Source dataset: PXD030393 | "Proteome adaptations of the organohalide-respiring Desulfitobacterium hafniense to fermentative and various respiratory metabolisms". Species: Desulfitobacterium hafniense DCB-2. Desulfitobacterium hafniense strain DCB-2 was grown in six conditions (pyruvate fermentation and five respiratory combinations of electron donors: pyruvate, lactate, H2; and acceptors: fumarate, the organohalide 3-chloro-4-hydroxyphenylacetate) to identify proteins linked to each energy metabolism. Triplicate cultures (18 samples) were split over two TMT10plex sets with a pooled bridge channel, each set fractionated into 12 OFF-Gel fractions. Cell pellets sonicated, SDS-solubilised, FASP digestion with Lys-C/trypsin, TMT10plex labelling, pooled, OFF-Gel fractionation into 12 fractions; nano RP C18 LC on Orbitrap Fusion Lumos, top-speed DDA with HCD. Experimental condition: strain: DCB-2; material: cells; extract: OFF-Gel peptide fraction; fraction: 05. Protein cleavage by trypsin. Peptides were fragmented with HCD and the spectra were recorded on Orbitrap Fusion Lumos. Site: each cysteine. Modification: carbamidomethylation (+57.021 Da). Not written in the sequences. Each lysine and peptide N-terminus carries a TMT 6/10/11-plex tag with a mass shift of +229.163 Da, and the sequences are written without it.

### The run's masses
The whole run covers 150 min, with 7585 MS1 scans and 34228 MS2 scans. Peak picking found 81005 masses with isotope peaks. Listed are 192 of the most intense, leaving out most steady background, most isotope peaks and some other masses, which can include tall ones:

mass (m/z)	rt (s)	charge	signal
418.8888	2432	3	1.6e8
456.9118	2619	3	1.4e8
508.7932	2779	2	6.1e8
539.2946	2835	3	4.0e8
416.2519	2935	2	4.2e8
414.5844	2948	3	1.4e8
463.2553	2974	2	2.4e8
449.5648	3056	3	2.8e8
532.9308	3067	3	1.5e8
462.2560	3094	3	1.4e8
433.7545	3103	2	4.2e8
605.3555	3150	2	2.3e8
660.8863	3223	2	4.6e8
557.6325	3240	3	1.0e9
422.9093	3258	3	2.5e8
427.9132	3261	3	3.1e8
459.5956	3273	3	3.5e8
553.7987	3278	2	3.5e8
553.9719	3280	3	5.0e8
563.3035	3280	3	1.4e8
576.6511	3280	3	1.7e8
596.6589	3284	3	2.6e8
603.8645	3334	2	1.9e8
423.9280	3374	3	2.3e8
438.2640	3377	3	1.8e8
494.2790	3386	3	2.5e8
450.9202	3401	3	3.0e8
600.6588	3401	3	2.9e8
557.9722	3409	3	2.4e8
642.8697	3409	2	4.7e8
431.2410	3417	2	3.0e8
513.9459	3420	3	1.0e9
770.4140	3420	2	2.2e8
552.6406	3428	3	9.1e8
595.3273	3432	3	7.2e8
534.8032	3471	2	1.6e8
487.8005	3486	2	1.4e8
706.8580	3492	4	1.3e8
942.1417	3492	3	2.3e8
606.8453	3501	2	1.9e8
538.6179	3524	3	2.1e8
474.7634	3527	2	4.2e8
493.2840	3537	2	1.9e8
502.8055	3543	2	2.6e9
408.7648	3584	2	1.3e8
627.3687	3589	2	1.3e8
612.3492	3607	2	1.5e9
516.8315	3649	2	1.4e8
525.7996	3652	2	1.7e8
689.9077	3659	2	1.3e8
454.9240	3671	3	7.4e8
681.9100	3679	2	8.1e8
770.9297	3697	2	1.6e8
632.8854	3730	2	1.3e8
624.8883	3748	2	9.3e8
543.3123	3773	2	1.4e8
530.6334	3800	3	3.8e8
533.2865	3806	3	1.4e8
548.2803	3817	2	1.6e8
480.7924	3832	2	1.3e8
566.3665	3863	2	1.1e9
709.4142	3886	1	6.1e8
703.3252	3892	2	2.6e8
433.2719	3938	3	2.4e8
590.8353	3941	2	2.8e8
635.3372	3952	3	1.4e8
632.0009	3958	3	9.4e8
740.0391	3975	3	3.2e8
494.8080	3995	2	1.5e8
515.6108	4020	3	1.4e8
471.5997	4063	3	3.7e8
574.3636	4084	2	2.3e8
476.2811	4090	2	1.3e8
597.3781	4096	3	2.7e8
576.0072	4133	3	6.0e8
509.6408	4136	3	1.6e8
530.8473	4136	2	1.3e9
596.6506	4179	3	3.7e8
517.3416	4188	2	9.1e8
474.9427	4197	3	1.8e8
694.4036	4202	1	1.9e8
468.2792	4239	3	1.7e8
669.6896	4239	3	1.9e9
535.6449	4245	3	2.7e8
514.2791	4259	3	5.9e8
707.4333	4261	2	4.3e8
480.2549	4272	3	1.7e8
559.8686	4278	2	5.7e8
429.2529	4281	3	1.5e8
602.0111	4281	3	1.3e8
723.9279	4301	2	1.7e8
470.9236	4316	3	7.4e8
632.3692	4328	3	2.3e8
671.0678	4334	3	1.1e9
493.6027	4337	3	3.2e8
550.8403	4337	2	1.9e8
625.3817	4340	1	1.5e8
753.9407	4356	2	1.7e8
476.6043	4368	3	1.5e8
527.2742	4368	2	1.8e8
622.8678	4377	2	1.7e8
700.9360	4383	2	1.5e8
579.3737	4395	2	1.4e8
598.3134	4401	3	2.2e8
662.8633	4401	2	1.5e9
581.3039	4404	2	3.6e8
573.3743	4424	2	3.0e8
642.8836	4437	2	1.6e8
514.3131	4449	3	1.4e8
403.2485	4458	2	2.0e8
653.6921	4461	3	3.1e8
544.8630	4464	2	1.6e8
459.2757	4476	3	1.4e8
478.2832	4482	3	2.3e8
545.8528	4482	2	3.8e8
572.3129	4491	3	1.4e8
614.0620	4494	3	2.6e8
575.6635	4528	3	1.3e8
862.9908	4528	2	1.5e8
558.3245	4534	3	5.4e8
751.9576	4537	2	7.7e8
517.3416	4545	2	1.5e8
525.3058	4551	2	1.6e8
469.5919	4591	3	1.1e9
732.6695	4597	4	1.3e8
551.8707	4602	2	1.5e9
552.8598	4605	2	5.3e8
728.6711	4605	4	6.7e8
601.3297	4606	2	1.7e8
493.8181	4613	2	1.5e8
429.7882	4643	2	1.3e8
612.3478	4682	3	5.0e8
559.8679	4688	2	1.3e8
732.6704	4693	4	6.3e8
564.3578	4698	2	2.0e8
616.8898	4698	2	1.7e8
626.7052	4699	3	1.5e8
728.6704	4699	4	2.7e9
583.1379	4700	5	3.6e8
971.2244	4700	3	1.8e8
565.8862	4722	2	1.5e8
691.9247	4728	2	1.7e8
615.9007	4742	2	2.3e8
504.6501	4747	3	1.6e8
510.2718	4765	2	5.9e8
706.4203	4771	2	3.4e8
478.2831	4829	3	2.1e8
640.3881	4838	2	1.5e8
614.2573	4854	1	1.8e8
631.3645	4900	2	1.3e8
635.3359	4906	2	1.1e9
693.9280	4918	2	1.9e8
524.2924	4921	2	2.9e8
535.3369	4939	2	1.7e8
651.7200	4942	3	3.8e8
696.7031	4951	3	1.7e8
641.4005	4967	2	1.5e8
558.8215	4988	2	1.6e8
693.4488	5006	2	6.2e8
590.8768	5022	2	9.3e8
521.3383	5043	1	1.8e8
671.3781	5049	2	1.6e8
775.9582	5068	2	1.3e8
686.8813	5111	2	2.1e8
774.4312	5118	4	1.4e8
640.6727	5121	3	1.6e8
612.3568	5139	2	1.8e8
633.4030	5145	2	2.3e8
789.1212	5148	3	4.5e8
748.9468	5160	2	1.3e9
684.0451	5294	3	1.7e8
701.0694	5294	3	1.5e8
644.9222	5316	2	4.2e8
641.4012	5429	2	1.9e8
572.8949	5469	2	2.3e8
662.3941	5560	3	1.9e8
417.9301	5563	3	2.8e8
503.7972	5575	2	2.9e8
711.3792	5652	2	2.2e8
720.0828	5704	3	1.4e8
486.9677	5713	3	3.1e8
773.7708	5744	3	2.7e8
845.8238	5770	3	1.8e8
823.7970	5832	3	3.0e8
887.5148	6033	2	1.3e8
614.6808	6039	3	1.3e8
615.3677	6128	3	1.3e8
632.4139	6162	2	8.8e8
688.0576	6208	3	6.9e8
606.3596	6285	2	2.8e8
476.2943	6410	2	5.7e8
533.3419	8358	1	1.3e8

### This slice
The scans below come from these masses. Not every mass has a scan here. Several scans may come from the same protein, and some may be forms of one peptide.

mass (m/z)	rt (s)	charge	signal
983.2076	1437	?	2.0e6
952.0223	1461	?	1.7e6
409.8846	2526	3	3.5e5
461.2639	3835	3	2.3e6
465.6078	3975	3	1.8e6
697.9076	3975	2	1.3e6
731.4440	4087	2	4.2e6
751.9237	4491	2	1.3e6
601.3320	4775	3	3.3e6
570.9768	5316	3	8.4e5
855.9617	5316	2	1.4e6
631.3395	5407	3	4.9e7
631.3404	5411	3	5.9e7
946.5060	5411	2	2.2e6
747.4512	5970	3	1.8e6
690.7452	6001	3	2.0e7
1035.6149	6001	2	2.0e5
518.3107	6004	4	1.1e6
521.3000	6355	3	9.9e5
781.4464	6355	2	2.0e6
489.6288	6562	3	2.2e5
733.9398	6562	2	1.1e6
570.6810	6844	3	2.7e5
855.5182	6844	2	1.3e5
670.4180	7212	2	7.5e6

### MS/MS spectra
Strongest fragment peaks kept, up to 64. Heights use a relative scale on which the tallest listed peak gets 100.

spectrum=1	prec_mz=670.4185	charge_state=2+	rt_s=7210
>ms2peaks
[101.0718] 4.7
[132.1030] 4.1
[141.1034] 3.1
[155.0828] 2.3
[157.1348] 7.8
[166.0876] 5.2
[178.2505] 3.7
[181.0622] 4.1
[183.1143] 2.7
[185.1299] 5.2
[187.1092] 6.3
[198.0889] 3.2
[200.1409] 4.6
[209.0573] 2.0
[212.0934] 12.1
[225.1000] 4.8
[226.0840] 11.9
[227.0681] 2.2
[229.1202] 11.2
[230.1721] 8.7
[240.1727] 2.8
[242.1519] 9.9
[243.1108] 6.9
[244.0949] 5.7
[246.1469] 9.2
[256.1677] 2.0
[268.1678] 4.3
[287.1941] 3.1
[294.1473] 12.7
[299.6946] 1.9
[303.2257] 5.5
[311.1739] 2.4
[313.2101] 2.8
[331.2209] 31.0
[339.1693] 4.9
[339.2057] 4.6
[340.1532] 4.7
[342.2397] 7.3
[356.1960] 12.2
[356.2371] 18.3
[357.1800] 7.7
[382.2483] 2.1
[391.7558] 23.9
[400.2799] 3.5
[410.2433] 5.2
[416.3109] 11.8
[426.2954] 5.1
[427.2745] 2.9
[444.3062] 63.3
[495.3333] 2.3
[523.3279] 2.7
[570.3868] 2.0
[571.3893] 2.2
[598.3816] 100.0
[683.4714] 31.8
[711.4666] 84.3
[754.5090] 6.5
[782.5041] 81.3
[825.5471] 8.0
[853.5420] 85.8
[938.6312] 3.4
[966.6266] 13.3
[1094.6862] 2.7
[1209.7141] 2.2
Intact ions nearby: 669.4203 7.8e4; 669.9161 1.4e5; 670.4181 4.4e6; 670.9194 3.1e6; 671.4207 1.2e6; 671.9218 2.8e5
ID: TLPGIAALQNI (0.99)
Source protein: Phosphoglycerate kinase (pgk, B8FXW2)
Fragment matches:
101.0718,imm. Q
132.1030,y1
155.0828,internal-PG
157.1348,internal-IA-CO
185.1299,internal-IA
229.1202,y2-NH3
230.1721,tag ion
242.1519,internal-LQ
243.1108,internal-QN
246.1469,y2
256.1677,internal-IAA
268.1678,internal-LPG
303.2257,a1
331.2209,b1
339.2057,internal-PGIA
356.1960,y3-H2O
357.1800,y3-NH3
410.2433,internal-PGIAA
416.3109,a2
426.2954,b2-H2O
444.3062,b2
523.3279,internal-PGIAAL
570.3868,a4
598.3816,b4
683.4714,a5
711.4666,b5
754.5090,a6
782.5041,b6
825.5471,a7
853.5420,b7
938.6312,a8
966.6266,b8
1094.6862,b9

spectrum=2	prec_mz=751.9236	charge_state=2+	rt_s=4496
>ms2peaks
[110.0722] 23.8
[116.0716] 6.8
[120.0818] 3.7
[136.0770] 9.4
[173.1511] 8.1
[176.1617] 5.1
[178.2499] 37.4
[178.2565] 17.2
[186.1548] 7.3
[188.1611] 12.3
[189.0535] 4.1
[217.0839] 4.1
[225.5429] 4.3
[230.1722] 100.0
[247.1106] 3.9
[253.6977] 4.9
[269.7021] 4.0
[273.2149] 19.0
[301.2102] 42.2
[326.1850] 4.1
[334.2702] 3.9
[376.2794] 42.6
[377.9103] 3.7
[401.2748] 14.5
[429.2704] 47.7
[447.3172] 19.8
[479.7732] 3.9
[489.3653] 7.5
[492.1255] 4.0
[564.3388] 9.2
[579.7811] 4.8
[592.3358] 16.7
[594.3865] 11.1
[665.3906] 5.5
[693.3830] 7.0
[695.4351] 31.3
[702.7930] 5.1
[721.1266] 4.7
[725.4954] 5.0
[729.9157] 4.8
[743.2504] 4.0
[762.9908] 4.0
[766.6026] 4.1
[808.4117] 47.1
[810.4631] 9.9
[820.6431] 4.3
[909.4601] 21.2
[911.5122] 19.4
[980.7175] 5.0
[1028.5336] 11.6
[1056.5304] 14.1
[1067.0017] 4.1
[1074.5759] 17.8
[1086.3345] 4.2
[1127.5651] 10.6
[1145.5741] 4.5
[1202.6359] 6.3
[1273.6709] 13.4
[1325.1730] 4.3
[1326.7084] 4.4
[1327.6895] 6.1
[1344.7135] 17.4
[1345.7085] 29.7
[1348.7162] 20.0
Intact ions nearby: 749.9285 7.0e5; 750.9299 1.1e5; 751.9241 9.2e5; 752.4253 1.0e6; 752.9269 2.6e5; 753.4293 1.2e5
ID: AQYTDTFAK (0.99)
Source protein: Transcriptional regulator, TetR family (Dhaf_2656, B8FW70)
Fragment matches:
120.0818,imm. F
136.0770,imm. Y
217.0839,internal-TD
230.1722,tag ion
273.2149,a1
301.2102,b1
376.2794,y1
401.2748,a2
429.2704,b2
447.3172,y2
564.3388,a3
592.3358,b3
594.3865,y3
665.3906,a4
693.3830,b4
695.4351,y4
808.4117,b5
810.4631,y5
909.4601,b6
911.5122,y6
1028.5336,a7
1056.5304,b7
1074.5759,y7
1127.5651,b8
1202.6359,y8

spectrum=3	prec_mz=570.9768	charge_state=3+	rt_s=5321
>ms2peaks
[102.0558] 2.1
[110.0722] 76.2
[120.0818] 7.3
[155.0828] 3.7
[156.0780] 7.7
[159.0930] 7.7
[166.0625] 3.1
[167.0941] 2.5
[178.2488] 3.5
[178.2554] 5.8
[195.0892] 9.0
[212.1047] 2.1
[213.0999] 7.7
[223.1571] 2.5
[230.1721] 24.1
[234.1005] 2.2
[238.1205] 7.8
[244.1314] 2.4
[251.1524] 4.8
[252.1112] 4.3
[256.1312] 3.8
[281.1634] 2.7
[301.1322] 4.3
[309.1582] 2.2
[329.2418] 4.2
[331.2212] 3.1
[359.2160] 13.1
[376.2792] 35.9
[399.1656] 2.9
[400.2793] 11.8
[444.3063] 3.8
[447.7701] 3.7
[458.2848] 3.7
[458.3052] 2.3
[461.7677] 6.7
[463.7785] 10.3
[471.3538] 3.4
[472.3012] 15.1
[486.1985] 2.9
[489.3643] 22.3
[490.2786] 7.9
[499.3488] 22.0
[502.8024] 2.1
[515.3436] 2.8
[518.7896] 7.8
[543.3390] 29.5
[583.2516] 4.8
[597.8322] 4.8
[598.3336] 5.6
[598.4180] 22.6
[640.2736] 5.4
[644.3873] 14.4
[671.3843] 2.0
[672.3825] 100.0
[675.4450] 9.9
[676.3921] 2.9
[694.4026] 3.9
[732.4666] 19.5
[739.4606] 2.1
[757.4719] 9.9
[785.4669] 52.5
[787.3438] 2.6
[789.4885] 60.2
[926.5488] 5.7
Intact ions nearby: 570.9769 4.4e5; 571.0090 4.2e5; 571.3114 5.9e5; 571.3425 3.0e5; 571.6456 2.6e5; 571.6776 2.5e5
ID: VAVVPGTAFGPSGEGH (0.99)
Source protein: Aminotransferase (Dhaf_2403, B8FTJ7)
Fragment matches:
102.0558,imm. E
110.0722,imm. H
120.0818,imm. F
156.0780,y1
195.0892,y2-H2O
213.0999,y2
230.1721,tag ion
238.1205,internal-PGT-H2O
256.1312,internal-PGT
329.2418,b1
399.1656,y4
400.2793,b2
471.3538,a3
486.1985,y5
499.3488,b3
583.2516,y6
598.4180,b4
640.2736,y7
787.3438,y8

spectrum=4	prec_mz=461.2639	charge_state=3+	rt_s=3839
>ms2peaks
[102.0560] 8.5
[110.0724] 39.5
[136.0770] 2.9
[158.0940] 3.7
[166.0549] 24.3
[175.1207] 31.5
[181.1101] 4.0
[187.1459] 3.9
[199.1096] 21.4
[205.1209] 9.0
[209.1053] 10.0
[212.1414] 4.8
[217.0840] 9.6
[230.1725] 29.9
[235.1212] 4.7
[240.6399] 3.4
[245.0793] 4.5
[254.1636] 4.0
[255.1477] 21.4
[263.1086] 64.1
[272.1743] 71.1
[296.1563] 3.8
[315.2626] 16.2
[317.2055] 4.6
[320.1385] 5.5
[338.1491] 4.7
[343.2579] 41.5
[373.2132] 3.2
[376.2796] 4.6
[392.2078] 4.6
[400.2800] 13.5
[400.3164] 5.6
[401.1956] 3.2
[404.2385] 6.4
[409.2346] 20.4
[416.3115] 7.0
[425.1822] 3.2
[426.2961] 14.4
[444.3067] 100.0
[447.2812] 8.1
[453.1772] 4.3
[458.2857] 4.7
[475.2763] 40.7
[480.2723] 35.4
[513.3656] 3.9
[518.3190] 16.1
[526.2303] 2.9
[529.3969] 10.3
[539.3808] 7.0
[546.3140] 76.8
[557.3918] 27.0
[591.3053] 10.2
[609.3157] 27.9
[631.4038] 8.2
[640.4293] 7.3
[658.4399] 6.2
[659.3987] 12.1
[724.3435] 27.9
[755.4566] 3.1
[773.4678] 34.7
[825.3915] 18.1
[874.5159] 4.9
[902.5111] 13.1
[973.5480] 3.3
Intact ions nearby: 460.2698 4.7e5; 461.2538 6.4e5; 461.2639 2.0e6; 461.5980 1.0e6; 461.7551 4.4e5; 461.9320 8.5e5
ID: ITITDEAHPR (0.99)
Source protein: UvrABC system protein C (uvrC, Q24WC0)
Fragment matches:
102.0560,imm. E
110.0724,imm. H
158.0940,y1-NH3
175.1207,y1
181.1101,internal-AH-CO
205.1209,y3++
209.1053,internal-AH
217.0840,internal-TD
230.1725,tag ion
235.1212,internal-HP
240.6399,y4++
245.0793,internal-DE
254.1636,y2-H2O
255.1477,y2-NH3
272.1743,y2
296.1563,y5-H2O++
315.2626,a1
320.1385,internal-EAH-H2O
338.1491,internal-EAH
343.2579,b1
392.2078,y3-NH3
409.2346,y3
416.3115,a2
426.2961,b2-H2O
444.3067,b2
453.1772,internal-DEAH
480.2723,y4
529.3969,a3
539.3808,b3-H2O
557.3918,b3
591.3053,y5-H2O
609.3157,y5
640.4293,b4-H2O
658.4399,b4
724.3435,y6
755.4566,b5-H2O
773.4678,b5
825.3915,y7
874.5159,a6
902.5111,b6
973.5480,b7

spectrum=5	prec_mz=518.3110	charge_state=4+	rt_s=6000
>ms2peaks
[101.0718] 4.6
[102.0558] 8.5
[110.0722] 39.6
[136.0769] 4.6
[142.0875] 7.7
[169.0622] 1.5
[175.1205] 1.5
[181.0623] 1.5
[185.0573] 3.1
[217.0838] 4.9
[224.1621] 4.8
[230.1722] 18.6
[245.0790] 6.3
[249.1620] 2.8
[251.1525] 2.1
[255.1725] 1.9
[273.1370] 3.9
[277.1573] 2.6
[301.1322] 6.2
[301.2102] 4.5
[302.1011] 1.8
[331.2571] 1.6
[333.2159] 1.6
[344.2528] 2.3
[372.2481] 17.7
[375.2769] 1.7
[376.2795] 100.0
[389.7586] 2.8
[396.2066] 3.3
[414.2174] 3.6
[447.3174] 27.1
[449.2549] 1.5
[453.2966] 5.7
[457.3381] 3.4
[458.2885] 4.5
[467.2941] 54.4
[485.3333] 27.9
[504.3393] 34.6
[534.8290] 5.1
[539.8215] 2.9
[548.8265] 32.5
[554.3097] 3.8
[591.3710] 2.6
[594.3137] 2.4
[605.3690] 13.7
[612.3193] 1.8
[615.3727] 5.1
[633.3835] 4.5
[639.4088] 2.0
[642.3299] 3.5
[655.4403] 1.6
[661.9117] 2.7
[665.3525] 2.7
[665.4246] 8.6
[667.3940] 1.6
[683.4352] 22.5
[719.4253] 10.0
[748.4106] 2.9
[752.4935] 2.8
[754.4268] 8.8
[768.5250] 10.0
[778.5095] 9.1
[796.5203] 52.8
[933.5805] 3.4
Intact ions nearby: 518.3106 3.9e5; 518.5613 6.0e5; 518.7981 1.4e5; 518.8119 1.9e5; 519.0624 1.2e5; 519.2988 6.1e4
ID: AALPTIHYLIDEGAK (0.99)
Source protein: Phosphoglycerate kinase (pgk, B8FXW2)
Fragment matches:
102.0558,imm. E
110.0722,imm. H
136.0769,imm. Y
217.0838,internal-DE-CO
224.1621,y2++
230.1722,tag ion
245.0790,internal-DE
249.1620,internal-YL-CO
251.1525,internal-IH
273.1370,internal-HY-CO
277.1573,internal-YL
301.1322,internal-HY
301.2102,b1
302.1011,internal-DEG
344.2528,a2
372.2481,b2
376.2795,y1
414.2174,internal-IHY
447.3174,y2
449.2549,internal-PTIH
457.3381,a3
458.2885,b7-H2O++
467.2941,b7++
485.3333,b3
504.3393,y3
539.8215,b8-H2O++
548.8265,b8++
605.3690,b9++
612.3193,internal-PTIHY
615.3727,y4-H2O
633.3835,y4
655.4403,a5
661.9117,b10++
665.4246,b5-H2O
683.4352,b5
719.4253,b11++
748.4106,y5
768.5250,a6
778.5095,b6-H2O
796.5203,b6
933.5805,b7

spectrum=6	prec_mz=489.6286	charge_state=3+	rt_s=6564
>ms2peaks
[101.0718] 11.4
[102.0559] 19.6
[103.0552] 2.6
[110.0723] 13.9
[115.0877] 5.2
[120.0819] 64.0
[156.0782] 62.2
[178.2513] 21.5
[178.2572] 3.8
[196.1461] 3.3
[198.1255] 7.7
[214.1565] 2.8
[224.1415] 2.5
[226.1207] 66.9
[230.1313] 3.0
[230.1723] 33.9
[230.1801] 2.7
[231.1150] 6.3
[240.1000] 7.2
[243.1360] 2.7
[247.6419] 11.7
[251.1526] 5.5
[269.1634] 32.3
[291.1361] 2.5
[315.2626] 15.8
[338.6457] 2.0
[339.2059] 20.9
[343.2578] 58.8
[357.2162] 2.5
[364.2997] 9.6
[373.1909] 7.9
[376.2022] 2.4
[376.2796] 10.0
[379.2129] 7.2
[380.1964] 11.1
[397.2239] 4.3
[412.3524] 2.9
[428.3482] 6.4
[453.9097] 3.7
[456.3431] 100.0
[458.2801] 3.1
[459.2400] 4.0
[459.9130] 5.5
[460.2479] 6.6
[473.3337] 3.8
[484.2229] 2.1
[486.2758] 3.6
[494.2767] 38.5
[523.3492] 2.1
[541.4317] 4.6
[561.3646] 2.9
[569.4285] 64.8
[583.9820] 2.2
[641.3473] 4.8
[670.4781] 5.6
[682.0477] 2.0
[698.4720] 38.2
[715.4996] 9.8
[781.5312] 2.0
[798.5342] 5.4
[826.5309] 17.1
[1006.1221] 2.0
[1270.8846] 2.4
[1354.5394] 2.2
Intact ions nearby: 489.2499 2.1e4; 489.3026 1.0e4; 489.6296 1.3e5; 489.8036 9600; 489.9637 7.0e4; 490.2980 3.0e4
ID: ILLEQFPQIH (0.99)
Source protein: Transcriptional regulator, TetR family (Dhaf_2656, B8FW70)
Fragment matches:
101.0718,imm. Q
102.0559,imm. E
110.0723,imm. H
120.0819,imm. F
156.0782,y1
198.1255,internal-PQ-CO
226.1207,internal-PQ
230.1723,tag ion
243.1360,internal-LE
247.6419,y4++
251.1526,y2-H2O
269.1634,y2
315.2626,a1
339.2059,internal-PQI
343.2578,b1
373.1909,internal-QFP
379.2129,y3-H2O
380.1964,y3-NH3
397.2239,y3
428.3482,a2
456.3431,b2
486.2758,internal-FPQI
494.2767,y4
541.4317,a3
569.4285,b3
641.3473,y5
670.4781,a4
698.4720,b4
798.5342,a5
826.5309,b5

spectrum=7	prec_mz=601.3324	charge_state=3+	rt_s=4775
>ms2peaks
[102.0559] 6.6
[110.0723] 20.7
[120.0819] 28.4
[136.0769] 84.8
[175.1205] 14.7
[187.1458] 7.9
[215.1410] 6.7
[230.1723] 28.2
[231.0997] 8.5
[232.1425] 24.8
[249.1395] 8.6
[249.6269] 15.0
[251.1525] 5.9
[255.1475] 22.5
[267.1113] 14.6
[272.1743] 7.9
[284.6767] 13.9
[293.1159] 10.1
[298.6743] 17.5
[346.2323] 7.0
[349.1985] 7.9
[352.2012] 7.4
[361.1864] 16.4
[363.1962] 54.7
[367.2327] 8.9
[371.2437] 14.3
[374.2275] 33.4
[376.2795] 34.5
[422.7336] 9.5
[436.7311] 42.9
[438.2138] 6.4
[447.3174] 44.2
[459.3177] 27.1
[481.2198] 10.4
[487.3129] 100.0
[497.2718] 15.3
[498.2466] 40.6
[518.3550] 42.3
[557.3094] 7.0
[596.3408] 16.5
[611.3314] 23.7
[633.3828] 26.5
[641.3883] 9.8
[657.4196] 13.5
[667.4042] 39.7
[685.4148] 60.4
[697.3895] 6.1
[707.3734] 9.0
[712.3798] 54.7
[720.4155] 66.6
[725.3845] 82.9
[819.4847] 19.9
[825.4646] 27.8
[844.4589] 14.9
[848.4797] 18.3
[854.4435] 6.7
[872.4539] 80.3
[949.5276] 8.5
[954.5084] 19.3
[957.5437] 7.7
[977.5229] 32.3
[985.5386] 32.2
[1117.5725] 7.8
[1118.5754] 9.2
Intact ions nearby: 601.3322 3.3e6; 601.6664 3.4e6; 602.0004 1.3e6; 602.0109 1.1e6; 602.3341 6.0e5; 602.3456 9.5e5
ID: GSLPTYEITIHEGR (0.99)
Source protein: Pseudouridine synthase (Dhaf_3411, B8FPJ7)
Fragment matches:
102.0559,imm. E
110.0723,imm. H
136.0769,imm. Y
175.1205,y1
187.1458,internal-IT-CO
215.1410,internal-IT
230.1723,tag ion
232.1425,y2
249.6269,y4++
251.1525,internal-IH
267.1113,internal-HE
293.1159,internal-YE
346.2323,a2
352.2012,internal-TIH
361.1864,y3
374.2275,b2
459.3177,a3
481.2198,y4-NH3
487.3129,b3
498.2466,y4
611.3314,y5
657.4196,a5
667.4042,b5-H2O
685.4148,b5
712.3798,y6
825.4646,y7
848.4797,b6
949.5276,a7
954.5084,y8
977.5229,b7
1117.5725,y9
1118.5754,y9 13C

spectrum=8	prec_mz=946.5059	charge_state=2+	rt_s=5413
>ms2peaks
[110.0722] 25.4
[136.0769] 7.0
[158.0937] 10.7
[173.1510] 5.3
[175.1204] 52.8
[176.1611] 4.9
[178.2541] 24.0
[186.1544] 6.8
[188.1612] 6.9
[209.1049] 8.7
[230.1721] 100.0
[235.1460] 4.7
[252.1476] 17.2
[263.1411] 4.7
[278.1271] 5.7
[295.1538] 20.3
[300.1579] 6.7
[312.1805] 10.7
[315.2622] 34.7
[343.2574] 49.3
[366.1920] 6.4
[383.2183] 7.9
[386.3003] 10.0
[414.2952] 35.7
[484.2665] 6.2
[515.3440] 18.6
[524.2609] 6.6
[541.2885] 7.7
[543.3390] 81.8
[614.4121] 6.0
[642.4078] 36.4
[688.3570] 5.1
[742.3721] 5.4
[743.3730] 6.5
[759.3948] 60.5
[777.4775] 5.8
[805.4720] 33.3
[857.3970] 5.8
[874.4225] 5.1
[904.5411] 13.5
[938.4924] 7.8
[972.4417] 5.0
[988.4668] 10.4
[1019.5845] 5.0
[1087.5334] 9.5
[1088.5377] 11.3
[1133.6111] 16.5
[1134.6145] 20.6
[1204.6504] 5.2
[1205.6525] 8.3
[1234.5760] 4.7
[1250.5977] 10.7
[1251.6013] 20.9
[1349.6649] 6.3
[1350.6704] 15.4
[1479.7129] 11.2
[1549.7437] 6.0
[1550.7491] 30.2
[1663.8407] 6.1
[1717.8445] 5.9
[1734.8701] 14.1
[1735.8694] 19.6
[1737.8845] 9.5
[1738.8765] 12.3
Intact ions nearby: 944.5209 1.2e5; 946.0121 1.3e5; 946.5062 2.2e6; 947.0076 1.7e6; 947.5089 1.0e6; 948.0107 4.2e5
ID: LAEVYVNDAFGTAHR (0.99)
Source protein: Phosphoglycerate kinase (pgk, B8FXW2)
Fragment matches:
110.0722,imm. H
136.0769,imm. Y
158.0937,y1-NH3
175.1204,y1
209.1049,internal-AH
230.1721,tag ion
235.1460,internal-VY-CO
263.1411,internal-VY
295.1538,y2-NH3
300.1579,internal-AEV
312.1805,y2
315.2622,a1
343.2574,b1
366.1920,y3-NH3
383.2183,y3
386.3003,a2
414.2952,b2
484.2665,y4
515.3440,a3
524.2609,y5-NH3
541.2885,y5
543.3390,b3
614.4121,a4
642.4078,b4
688.3570,y6
742.3721,y7-NH3
759.3948,y7
777.4775,a5
805.4720,b5
857.3970,y8-NH3
874.4225,y8
904.5411,b6
988.4668,y9
1087.5334,y10
1088.5377,y10 13C
1133.6111,b8
1134.6145,b8 13C
1204.6504,b9
1250.5977,y11
1349.6649,y12
1549.7437,y14

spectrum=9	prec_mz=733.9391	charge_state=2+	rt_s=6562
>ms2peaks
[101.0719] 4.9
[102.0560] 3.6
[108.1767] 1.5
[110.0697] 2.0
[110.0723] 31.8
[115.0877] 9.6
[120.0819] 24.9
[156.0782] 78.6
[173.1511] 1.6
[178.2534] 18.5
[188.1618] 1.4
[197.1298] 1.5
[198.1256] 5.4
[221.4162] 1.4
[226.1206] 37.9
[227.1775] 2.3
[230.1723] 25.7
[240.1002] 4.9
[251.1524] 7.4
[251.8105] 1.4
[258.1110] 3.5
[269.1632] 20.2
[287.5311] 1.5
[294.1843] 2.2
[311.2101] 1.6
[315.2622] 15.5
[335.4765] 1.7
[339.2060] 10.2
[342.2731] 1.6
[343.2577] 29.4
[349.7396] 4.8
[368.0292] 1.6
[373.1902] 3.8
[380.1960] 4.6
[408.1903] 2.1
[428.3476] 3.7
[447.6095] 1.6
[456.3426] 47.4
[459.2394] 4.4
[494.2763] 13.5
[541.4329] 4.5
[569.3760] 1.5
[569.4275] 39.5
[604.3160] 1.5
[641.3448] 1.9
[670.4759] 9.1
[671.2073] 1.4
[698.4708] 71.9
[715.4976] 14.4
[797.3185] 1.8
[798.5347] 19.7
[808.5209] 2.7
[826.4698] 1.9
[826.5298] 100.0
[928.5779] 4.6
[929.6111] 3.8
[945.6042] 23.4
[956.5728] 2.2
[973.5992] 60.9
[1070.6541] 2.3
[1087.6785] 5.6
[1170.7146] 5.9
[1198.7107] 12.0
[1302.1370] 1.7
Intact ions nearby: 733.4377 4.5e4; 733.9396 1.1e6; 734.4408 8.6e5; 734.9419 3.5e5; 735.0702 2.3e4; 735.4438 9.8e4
Same neutral mass as scan 6, in a different charge state and at about the same time. Shared peaks include scan 6's b2, b3, b4, b5, y1, y2, y4 and y5.
ID: ILLEQFPQIH (0.99)
Source protein: Transcriptional regulator, TetR family (Dhaf_2656, B8FW70)
Fragment matches:
101.0719,imm. Q
102.0560,imm. E
110.0723,imm. H
120.0819,imm. F
156.0782,y1
198.1256,internal-PQ-CO
226.1206,internal-PQ
227.1775,internal-LL
230.1723,tag ion
240.1002,internal-EQ-H2O
251.1524,y2-H2O
258.1110,internal-EQ
269.1632,y2
315.2622,a1
339.2060,internal-PQI
343.2577,b1
373.1902,internal-QFP
380.1960,y3-NH3
428.3476,a2
456.3426,b2
494.2763,y4
541.4329,a3
569.4275,b3
641.3448,y5
670.4759,a4
698.4708,b4
798.5347,a5
808.5209,b5-H2O
826.5298,b5
945.6042,a6
956.5728,b6-NH3
973.5992,b6
1070.6541,b7
1170.7146,a8
1198.7107,b8

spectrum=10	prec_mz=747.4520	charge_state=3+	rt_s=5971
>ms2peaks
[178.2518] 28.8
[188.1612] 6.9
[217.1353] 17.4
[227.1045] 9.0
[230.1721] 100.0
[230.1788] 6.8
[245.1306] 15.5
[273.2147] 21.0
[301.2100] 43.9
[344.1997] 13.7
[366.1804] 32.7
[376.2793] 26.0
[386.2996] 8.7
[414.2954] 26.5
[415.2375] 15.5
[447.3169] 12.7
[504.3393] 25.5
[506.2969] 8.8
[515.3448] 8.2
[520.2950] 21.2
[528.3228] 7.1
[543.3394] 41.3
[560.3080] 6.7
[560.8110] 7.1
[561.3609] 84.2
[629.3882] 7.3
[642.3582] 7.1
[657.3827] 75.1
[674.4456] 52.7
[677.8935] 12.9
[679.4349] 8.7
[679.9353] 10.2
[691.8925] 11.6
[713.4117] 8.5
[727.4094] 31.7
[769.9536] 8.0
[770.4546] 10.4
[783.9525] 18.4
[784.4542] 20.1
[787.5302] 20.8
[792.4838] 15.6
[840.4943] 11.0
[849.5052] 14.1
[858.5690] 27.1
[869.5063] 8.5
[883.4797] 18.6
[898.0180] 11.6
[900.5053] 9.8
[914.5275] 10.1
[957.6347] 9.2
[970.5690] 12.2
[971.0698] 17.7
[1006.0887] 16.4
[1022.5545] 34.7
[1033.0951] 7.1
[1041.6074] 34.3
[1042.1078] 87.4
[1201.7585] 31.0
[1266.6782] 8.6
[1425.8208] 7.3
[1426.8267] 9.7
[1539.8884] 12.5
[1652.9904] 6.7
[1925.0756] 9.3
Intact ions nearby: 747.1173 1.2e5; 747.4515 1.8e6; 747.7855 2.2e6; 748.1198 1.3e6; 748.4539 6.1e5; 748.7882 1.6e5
ID: ALENPERPFVAIIGGAK (0.99)
Source protein: Phosphoglycerate kinase (pgk, B8FXW2)
Fragment matches:
217.1353,internal-PF-CO
227.1045,internal-PE
230.1721,tag ion
245.1306,internal-PF
273.2147,a1
301.2100,b1
344.1997,internal-PFV
376.2793,y1
386.2996,a2
414.2954,b2
415.2375,internal-PFVA
447.3169,y2
504.3393,y3
515.3448,a3
520.2950,b7++
528.3228,internal-PFVAI
543.3394,b3
560.3080,b8-NH3++
560.8110,b8-NH3++ 13C
561.3609,y4
629.3882,a4
642.3582,b9++
657.3827,b4
674.4456,y5
679.4349,y11++
679.9353,y11++ 13C
691.8925,b10++
727.4094,b11++
783.9525,b12++
784.4542,b12++ 13C
787.5302,y6
792.4838,y13++
840.4943,b13++
849.5052,y14++
858.5690,y7
883.4797,b6
957.6347,y8
970.5690,y16++
971.0698,y16++ 13C
1022.5545,b7-NH3
1201.7585,y10
1266.6782,b9-NH3

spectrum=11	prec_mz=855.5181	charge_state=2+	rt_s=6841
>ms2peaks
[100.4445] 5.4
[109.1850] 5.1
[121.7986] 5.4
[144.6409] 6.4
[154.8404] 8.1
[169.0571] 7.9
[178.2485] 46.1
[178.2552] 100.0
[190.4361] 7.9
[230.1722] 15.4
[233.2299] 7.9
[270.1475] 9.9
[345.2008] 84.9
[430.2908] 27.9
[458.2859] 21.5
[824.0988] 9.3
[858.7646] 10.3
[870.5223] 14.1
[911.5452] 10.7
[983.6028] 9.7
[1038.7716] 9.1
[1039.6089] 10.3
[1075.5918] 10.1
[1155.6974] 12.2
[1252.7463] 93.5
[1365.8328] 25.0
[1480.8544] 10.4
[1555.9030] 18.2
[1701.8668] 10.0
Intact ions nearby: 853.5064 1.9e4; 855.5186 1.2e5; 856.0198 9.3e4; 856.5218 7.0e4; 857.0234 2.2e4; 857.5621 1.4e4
ID: DIPATLAQIQALAR (0.99)
Source protein: 4-hydroxy-3-methylbut-2-en-1-yl diphosphate synthase (flavodoxin) (ispG, B8FR29)
Fragment matches:
230.1722,tag ion
270.1475,internal-PAT
345.2008,b1
430.2908,a2
458.2859,b2
870.5223,y8
911.5452,b7
983.6028,y9
1039.6089,b8
1155.6974,y11
1252.7463,y12
1365.8328,y13

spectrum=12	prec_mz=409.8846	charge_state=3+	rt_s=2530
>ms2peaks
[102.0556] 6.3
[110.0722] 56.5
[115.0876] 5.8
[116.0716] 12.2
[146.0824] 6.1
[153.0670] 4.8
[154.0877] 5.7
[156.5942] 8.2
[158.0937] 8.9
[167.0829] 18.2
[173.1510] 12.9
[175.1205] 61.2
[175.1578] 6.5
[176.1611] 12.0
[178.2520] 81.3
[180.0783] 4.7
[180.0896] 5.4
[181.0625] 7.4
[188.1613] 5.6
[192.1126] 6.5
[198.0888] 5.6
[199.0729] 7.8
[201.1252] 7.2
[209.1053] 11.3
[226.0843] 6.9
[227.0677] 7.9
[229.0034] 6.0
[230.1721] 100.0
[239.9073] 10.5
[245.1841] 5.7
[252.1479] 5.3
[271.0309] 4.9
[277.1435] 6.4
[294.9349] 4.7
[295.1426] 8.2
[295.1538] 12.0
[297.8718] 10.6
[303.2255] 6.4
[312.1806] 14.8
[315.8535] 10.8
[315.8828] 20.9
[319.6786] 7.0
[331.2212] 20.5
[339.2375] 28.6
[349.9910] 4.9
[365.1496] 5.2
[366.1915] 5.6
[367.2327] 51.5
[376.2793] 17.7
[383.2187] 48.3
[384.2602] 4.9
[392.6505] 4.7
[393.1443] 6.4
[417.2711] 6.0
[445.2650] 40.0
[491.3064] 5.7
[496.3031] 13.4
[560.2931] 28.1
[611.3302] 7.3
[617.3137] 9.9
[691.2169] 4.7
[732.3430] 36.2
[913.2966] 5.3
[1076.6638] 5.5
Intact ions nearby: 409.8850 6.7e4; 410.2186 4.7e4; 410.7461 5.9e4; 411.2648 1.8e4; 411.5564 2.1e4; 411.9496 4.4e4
ID: TNDGDLAHR (0.99)
Source protein: Pseudouridine synthase (Dhaf_3411, B8FPJ7)
Fragment matches:
110.0722,imm. H
156.5942,y2++
158.0937,y1-NH3
175.1205,y1
192.1126,y3++
230.1721,tag ion
295.1538,y2-NH3
303.2255,a1
312.1806,y2
331.2212,b1
366.1915,y3-NH3
383.2187,y3
417.2711,a2
445.2650,b2
496.3031,y4
560.2931,b3
611.3302,y5
617.3137,b4
732.3430,b5

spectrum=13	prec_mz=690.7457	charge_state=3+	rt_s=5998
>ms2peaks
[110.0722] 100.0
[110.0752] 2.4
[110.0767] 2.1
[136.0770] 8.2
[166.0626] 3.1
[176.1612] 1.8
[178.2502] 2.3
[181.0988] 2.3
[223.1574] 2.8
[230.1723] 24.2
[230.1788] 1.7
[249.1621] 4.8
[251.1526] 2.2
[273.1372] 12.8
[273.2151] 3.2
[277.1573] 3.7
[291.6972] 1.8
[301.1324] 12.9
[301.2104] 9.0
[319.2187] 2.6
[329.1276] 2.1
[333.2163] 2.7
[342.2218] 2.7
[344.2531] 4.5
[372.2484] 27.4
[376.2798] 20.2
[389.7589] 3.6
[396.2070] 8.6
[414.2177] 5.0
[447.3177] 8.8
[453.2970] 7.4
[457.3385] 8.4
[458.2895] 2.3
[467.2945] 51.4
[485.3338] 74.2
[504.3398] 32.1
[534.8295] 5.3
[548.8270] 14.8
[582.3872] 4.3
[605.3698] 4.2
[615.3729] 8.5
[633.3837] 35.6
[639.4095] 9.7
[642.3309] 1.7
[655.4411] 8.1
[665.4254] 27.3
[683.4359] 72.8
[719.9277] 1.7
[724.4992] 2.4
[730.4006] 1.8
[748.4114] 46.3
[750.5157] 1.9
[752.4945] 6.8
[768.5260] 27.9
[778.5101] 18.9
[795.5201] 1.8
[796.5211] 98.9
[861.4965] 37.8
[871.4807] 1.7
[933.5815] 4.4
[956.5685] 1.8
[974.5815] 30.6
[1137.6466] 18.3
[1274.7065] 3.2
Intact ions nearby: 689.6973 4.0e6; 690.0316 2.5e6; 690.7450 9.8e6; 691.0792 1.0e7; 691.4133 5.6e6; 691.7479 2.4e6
Same neutral mass as scan 5, in a different charge state and at about the same time. Shared peaks include that scan's b7++, b8++, b9++, y1, y2, y3, y4 and y5.
ID: AALPTIHYLIDEGAK (0.99)
Source protein: Phosphoglycerate kinase (pgk, B8FXW2)
Fragment matches:
110.0722,imm. H
136.0770,imm. Y
223.1574,internal-IH-CO
230.1723,tag ion
249.1621,internal-YL-CO
251.1526,internal-IH
273.1372,internal-HY-CO
273.2151,a1
277.1573,internal-YL
301.1324,internal-HY
301.2104,b1
344.2531,a2
372.2484,b2
376.2798,y1
414.2177,internal-IHY
447.3177,y2
457.3385,a3
458.2895,b7-H2O++
467.2945,b7++
485.3338,b3
504.3398,y3
548.8270,b8++
582.3872,b4
605.3698,b9++
615.3729,y4-H2O
633.3837,y4
655.4411,a5
665.4254,b5-H2O
683.4359,b5
730.4006,y5-H2O
748.4114,y5
768.5260,a6
778.5101,b6-H2O
796.5211,b6
861.4965,y6
933.5815,b7
956.5685,y7-H2O
974.5815,y7
1137.6466,y8
1274.7065,y9

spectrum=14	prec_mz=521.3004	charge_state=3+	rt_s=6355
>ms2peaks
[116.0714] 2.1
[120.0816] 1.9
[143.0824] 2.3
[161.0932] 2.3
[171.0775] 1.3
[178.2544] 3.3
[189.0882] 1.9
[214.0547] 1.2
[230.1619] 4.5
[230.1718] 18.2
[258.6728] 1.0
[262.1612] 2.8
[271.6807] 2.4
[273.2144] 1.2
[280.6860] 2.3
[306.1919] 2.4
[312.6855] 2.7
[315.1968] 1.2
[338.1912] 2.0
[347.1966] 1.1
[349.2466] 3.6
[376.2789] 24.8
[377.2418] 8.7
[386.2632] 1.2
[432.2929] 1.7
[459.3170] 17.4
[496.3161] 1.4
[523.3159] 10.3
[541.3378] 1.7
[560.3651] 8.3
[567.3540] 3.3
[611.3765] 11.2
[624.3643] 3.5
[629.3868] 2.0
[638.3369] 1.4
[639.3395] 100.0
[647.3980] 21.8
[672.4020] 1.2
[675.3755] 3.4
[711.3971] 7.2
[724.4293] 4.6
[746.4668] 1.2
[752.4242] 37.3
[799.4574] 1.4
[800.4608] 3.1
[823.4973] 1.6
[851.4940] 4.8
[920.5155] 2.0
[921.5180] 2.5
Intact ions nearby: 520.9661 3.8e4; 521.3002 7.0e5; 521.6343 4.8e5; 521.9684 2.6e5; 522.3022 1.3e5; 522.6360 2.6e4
ID: FFDLVSTM[+15.9949]K (0.99)
Source protein: Aminotransferase (Dhaf_2403, B8FTJ7)
Fragment matches:
120.0816,imm. F
161.0932,internal-ST-CO
171.0775,internal-ST-H2O
189.0882,internal-ST
230.1619,y2-CH4SO++
230.1718,tag ion
262.1612,y2++
280.6860,y3-CH4SO++
312.6855,y3++
347.1966,y4-H2O++
349.2466,a1
376.2789,y1
377.2418,b1
459.3170,y2-CH4SO
496.3161,a2
523.3159,y2
560.3651,y3-CH4SO
624.3643,y3
639.3395,b3
647.3980,y4-CH4SO
711.3971,y4
724.4293,a4
746.4668,y5-CH4SO
752.4242,b4
823.4973,a5
851.4940,b5
920.5155,b6-H2O

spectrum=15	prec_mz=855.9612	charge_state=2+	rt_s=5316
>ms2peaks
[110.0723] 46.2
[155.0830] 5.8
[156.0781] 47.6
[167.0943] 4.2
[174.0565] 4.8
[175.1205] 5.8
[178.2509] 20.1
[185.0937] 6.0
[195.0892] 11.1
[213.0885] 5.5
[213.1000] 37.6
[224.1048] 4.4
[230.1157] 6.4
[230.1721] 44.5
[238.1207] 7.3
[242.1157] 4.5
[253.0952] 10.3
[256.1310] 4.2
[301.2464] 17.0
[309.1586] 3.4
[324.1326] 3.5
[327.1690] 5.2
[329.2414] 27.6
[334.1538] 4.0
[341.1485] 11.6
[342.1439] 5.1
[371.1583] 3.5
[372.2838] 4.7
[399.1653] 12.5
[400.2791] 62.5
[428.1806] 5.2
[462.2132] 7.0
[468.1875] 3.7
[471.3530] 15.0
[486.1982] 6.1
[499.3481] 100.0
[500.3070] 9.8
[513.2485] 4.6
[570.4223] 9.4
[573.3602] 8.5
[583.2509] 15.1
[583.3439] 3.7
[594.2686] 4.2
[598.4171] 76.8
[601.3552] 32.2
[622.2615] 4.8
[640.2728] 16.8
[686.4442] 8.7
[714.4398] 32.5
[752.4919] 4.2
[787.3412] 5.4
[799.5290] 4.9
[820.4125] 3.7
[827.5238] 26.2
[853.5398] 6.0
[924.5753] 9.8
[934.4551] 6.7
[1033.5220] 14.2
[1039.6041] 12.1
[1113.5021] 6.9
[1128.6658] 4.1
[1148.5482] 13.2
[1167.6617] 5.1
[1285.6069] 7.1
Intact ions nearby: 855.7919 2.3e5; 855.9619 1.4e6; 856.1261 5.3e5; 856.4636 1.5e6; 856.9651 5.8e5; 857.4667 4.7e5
Same neutral mass as scan 3, in a different charge state and at about the same time. The peaks in common include that scan's b4, y1, y2, y4, y5, y6, y7 and y8.
ID: VAVVPGTAFGPSGEGH (0.99)
Source protein: Aminotransferase (Dhaf_2403, B8FTJ7)
Fragment matches:
110.0723,imm. H
155.0830,internal-PG
156.0781,y1
185.0937,internal-PS
195.0892,y2-H2O
213.1000,y2
224.1048,internal-GPS-H2O
230.1157,internal-GTA
230.1721,tag ion
238.1207,internal-PGT-H2O
242.1157,internal-GPS
256.1310,internal-PGT
301.2464,a1
324.1326,y3-H2O
327.1690,internal-PGTA
329.2414,b1
342.1439,y3
371.1583,internal-PSGE
372.2838,a2
399.1653,y4
400.2791,b2
428.1806,internal-PSGEG
468.1875,y5-H2O
471.3530,a3
486.1982,y5
499.3481,b3
570.4223,a4
583.2509,y6
598.4171,b4
622.2615,y7-H2O
640.2728,y7
752.4919,b6
787.3412,y8
853.5398,b7
924.5753,b8
1113.5021,y12
1128.6658,b10

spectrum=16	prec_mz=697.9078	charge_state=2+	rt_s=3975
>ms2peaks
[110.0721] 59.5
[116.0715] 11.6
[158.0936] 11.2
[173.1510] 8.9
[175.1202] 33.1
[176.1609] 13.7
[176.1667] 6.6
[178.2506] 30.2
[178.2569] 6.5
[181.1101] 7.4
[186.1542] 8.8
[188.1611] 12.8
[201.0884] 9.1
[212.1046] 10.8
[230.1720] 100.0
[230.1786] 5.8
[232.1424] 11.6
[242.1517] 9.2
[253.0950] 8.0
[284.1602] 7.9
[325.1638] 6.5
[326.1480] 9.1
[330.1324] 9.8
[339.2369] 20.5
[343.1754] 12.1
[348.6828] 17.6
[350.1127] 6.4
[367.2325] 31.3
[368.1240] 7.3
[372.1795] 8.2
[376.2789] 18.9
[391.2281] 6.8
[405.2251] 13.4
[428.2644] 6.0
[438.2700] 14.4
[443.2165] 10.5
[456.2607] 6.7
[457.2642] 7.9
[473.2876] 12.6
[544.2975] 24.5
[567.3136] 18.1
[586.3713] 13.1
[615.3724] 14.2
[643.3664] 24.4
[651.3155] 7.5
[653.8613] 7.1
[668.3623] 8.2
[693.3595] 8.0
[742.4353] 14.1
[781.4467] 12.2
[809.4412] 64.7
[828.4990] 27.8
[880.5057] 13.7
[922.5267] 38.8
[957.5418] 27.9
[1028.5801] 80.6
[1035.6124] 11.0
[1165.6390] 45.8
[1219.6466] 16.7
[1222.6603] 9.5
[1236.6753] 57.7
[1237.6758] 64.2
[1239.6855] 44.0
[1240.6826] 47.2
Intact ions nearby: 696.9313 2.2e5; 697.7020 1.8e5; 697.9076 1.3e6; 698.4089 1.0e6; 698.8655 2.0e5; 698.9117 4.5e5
ID: HAEEIILQGR (0.99)
Source protein: Pseudouridine synthase (Dhaf_3411, B8FPJ7)
Fragment matches:
110.0721,imm. H
158.0936,y1-NH3
175.1202,y1
230.1720,tag ion
232.1424,y2
330.1324,internal-AEE
339.2369,a1
343.1754,y3-NH3
367.2325,b1
372.1795,internal-EEI
405.2251,b5++
438.2700,b2
443.2165,internal-AEEI
456.2607,y4-NH3
473.2876,y4
567.3136,b3
586.3713,y5
781.4467,a5
809.4412,b5
828.4990,y7
922.5267,b6
957.5418,y8
1028.5801,y9
1035.6124,b7

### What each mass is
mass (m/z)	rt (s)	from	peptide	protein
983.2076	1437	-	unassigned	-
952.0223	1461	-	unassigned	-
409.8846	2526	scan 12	TNDGDLAHR	Pseudouridine synthase (B8FPJ7)
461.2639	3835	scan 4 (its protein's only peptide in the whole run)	ITITDEAHPR	uvrC (rests on one peptide)
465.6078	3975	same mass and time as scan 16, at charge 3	HAEEIILQGR	Pseudouridine synthase (B8FPJ7)
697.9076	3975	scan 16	HAEEIILQGR	Pseudouridine synthase (B8FPJ7)
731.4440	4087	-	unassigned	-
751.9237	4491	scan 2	AQYTDTFAK	Transcriptional regulator, TetR family (B8FW70)
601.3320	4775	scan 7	GSLPTYEITIHEGR	Pseudouridine synthase (B8FPJ7)
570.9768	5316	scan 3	VAVVPGTAFGPSGEGH	Aminotransferase (B8FTJ7)
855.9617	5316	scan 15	VAVVPGTAFGPSGEGH	Aminotransferase (B8FTJ7)
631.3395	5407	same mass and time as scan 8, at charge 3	LAEVYVNDAFGTAHR	pgk
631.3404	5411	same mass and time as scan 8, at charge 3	LAEVYVNDAFGTAHR	pgk
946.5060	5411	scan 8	LAEVYVNDAFGTAHR	pgk
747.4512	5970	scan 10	ALENPERPFVAIIGGAK	pgk
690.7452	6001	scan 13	AALPTIHYLIDEGAK	pgk
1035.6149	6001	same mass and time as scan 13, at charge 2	AALPTIHYLIDEGAK	pgk
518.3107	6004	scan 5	AALPTIHYLIDEGAK	pgk
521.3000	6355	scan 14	FFDLVSTM[+15.9949]K	Aminotransferase (B8FTJ7)
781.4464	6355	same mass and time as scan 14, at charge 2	FFDLVSTM[+15.9949]K	Aminotransferase (B8FTJ7)
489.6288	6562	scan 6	ILLEQFPQIH	Transcriptional regulator, TetR family (B8FW70)
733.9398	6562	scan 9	ILLEQFPQIH	Transcriptional regulator, TetR family (B8FW70)
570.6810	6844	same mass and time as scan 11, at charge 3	DIPATLAQIQALAR	ispG
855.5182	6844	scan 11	DIPATLAQIQALAR	ispG
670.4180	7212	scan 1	TLPGIAALQNI	pgk

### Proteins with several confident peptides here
- Scans 1, 5, 8, 10 and 13: 4 peptides of Phosphoglycerate kinase (pgk, B8FXW2). These scans cover residues 41-55, 139-153, 183-199 and 385-395 of its 395 residues.
- Scans 2, 6 and 9: 2 peptides of Transcriptional regulator, TetR family (Dhaf_2656, B8FW70). These scans cover residues 84-92 and 113-122 of its 212 residues.
- Scans 3, 14 and 15: 2 peptides of Aminotransferase (Dhaf_2403, B8FTJ7). These scans cover residues 20-28 and 344-359 of its 387 residues.
- Scans 7, 12 and 16: 3 peptides of Pseudouridine synthase (Dhaf_3411, B8FPJ7). These scans cover residues 30-39, 126-134 and 187-200 of its 255 residues.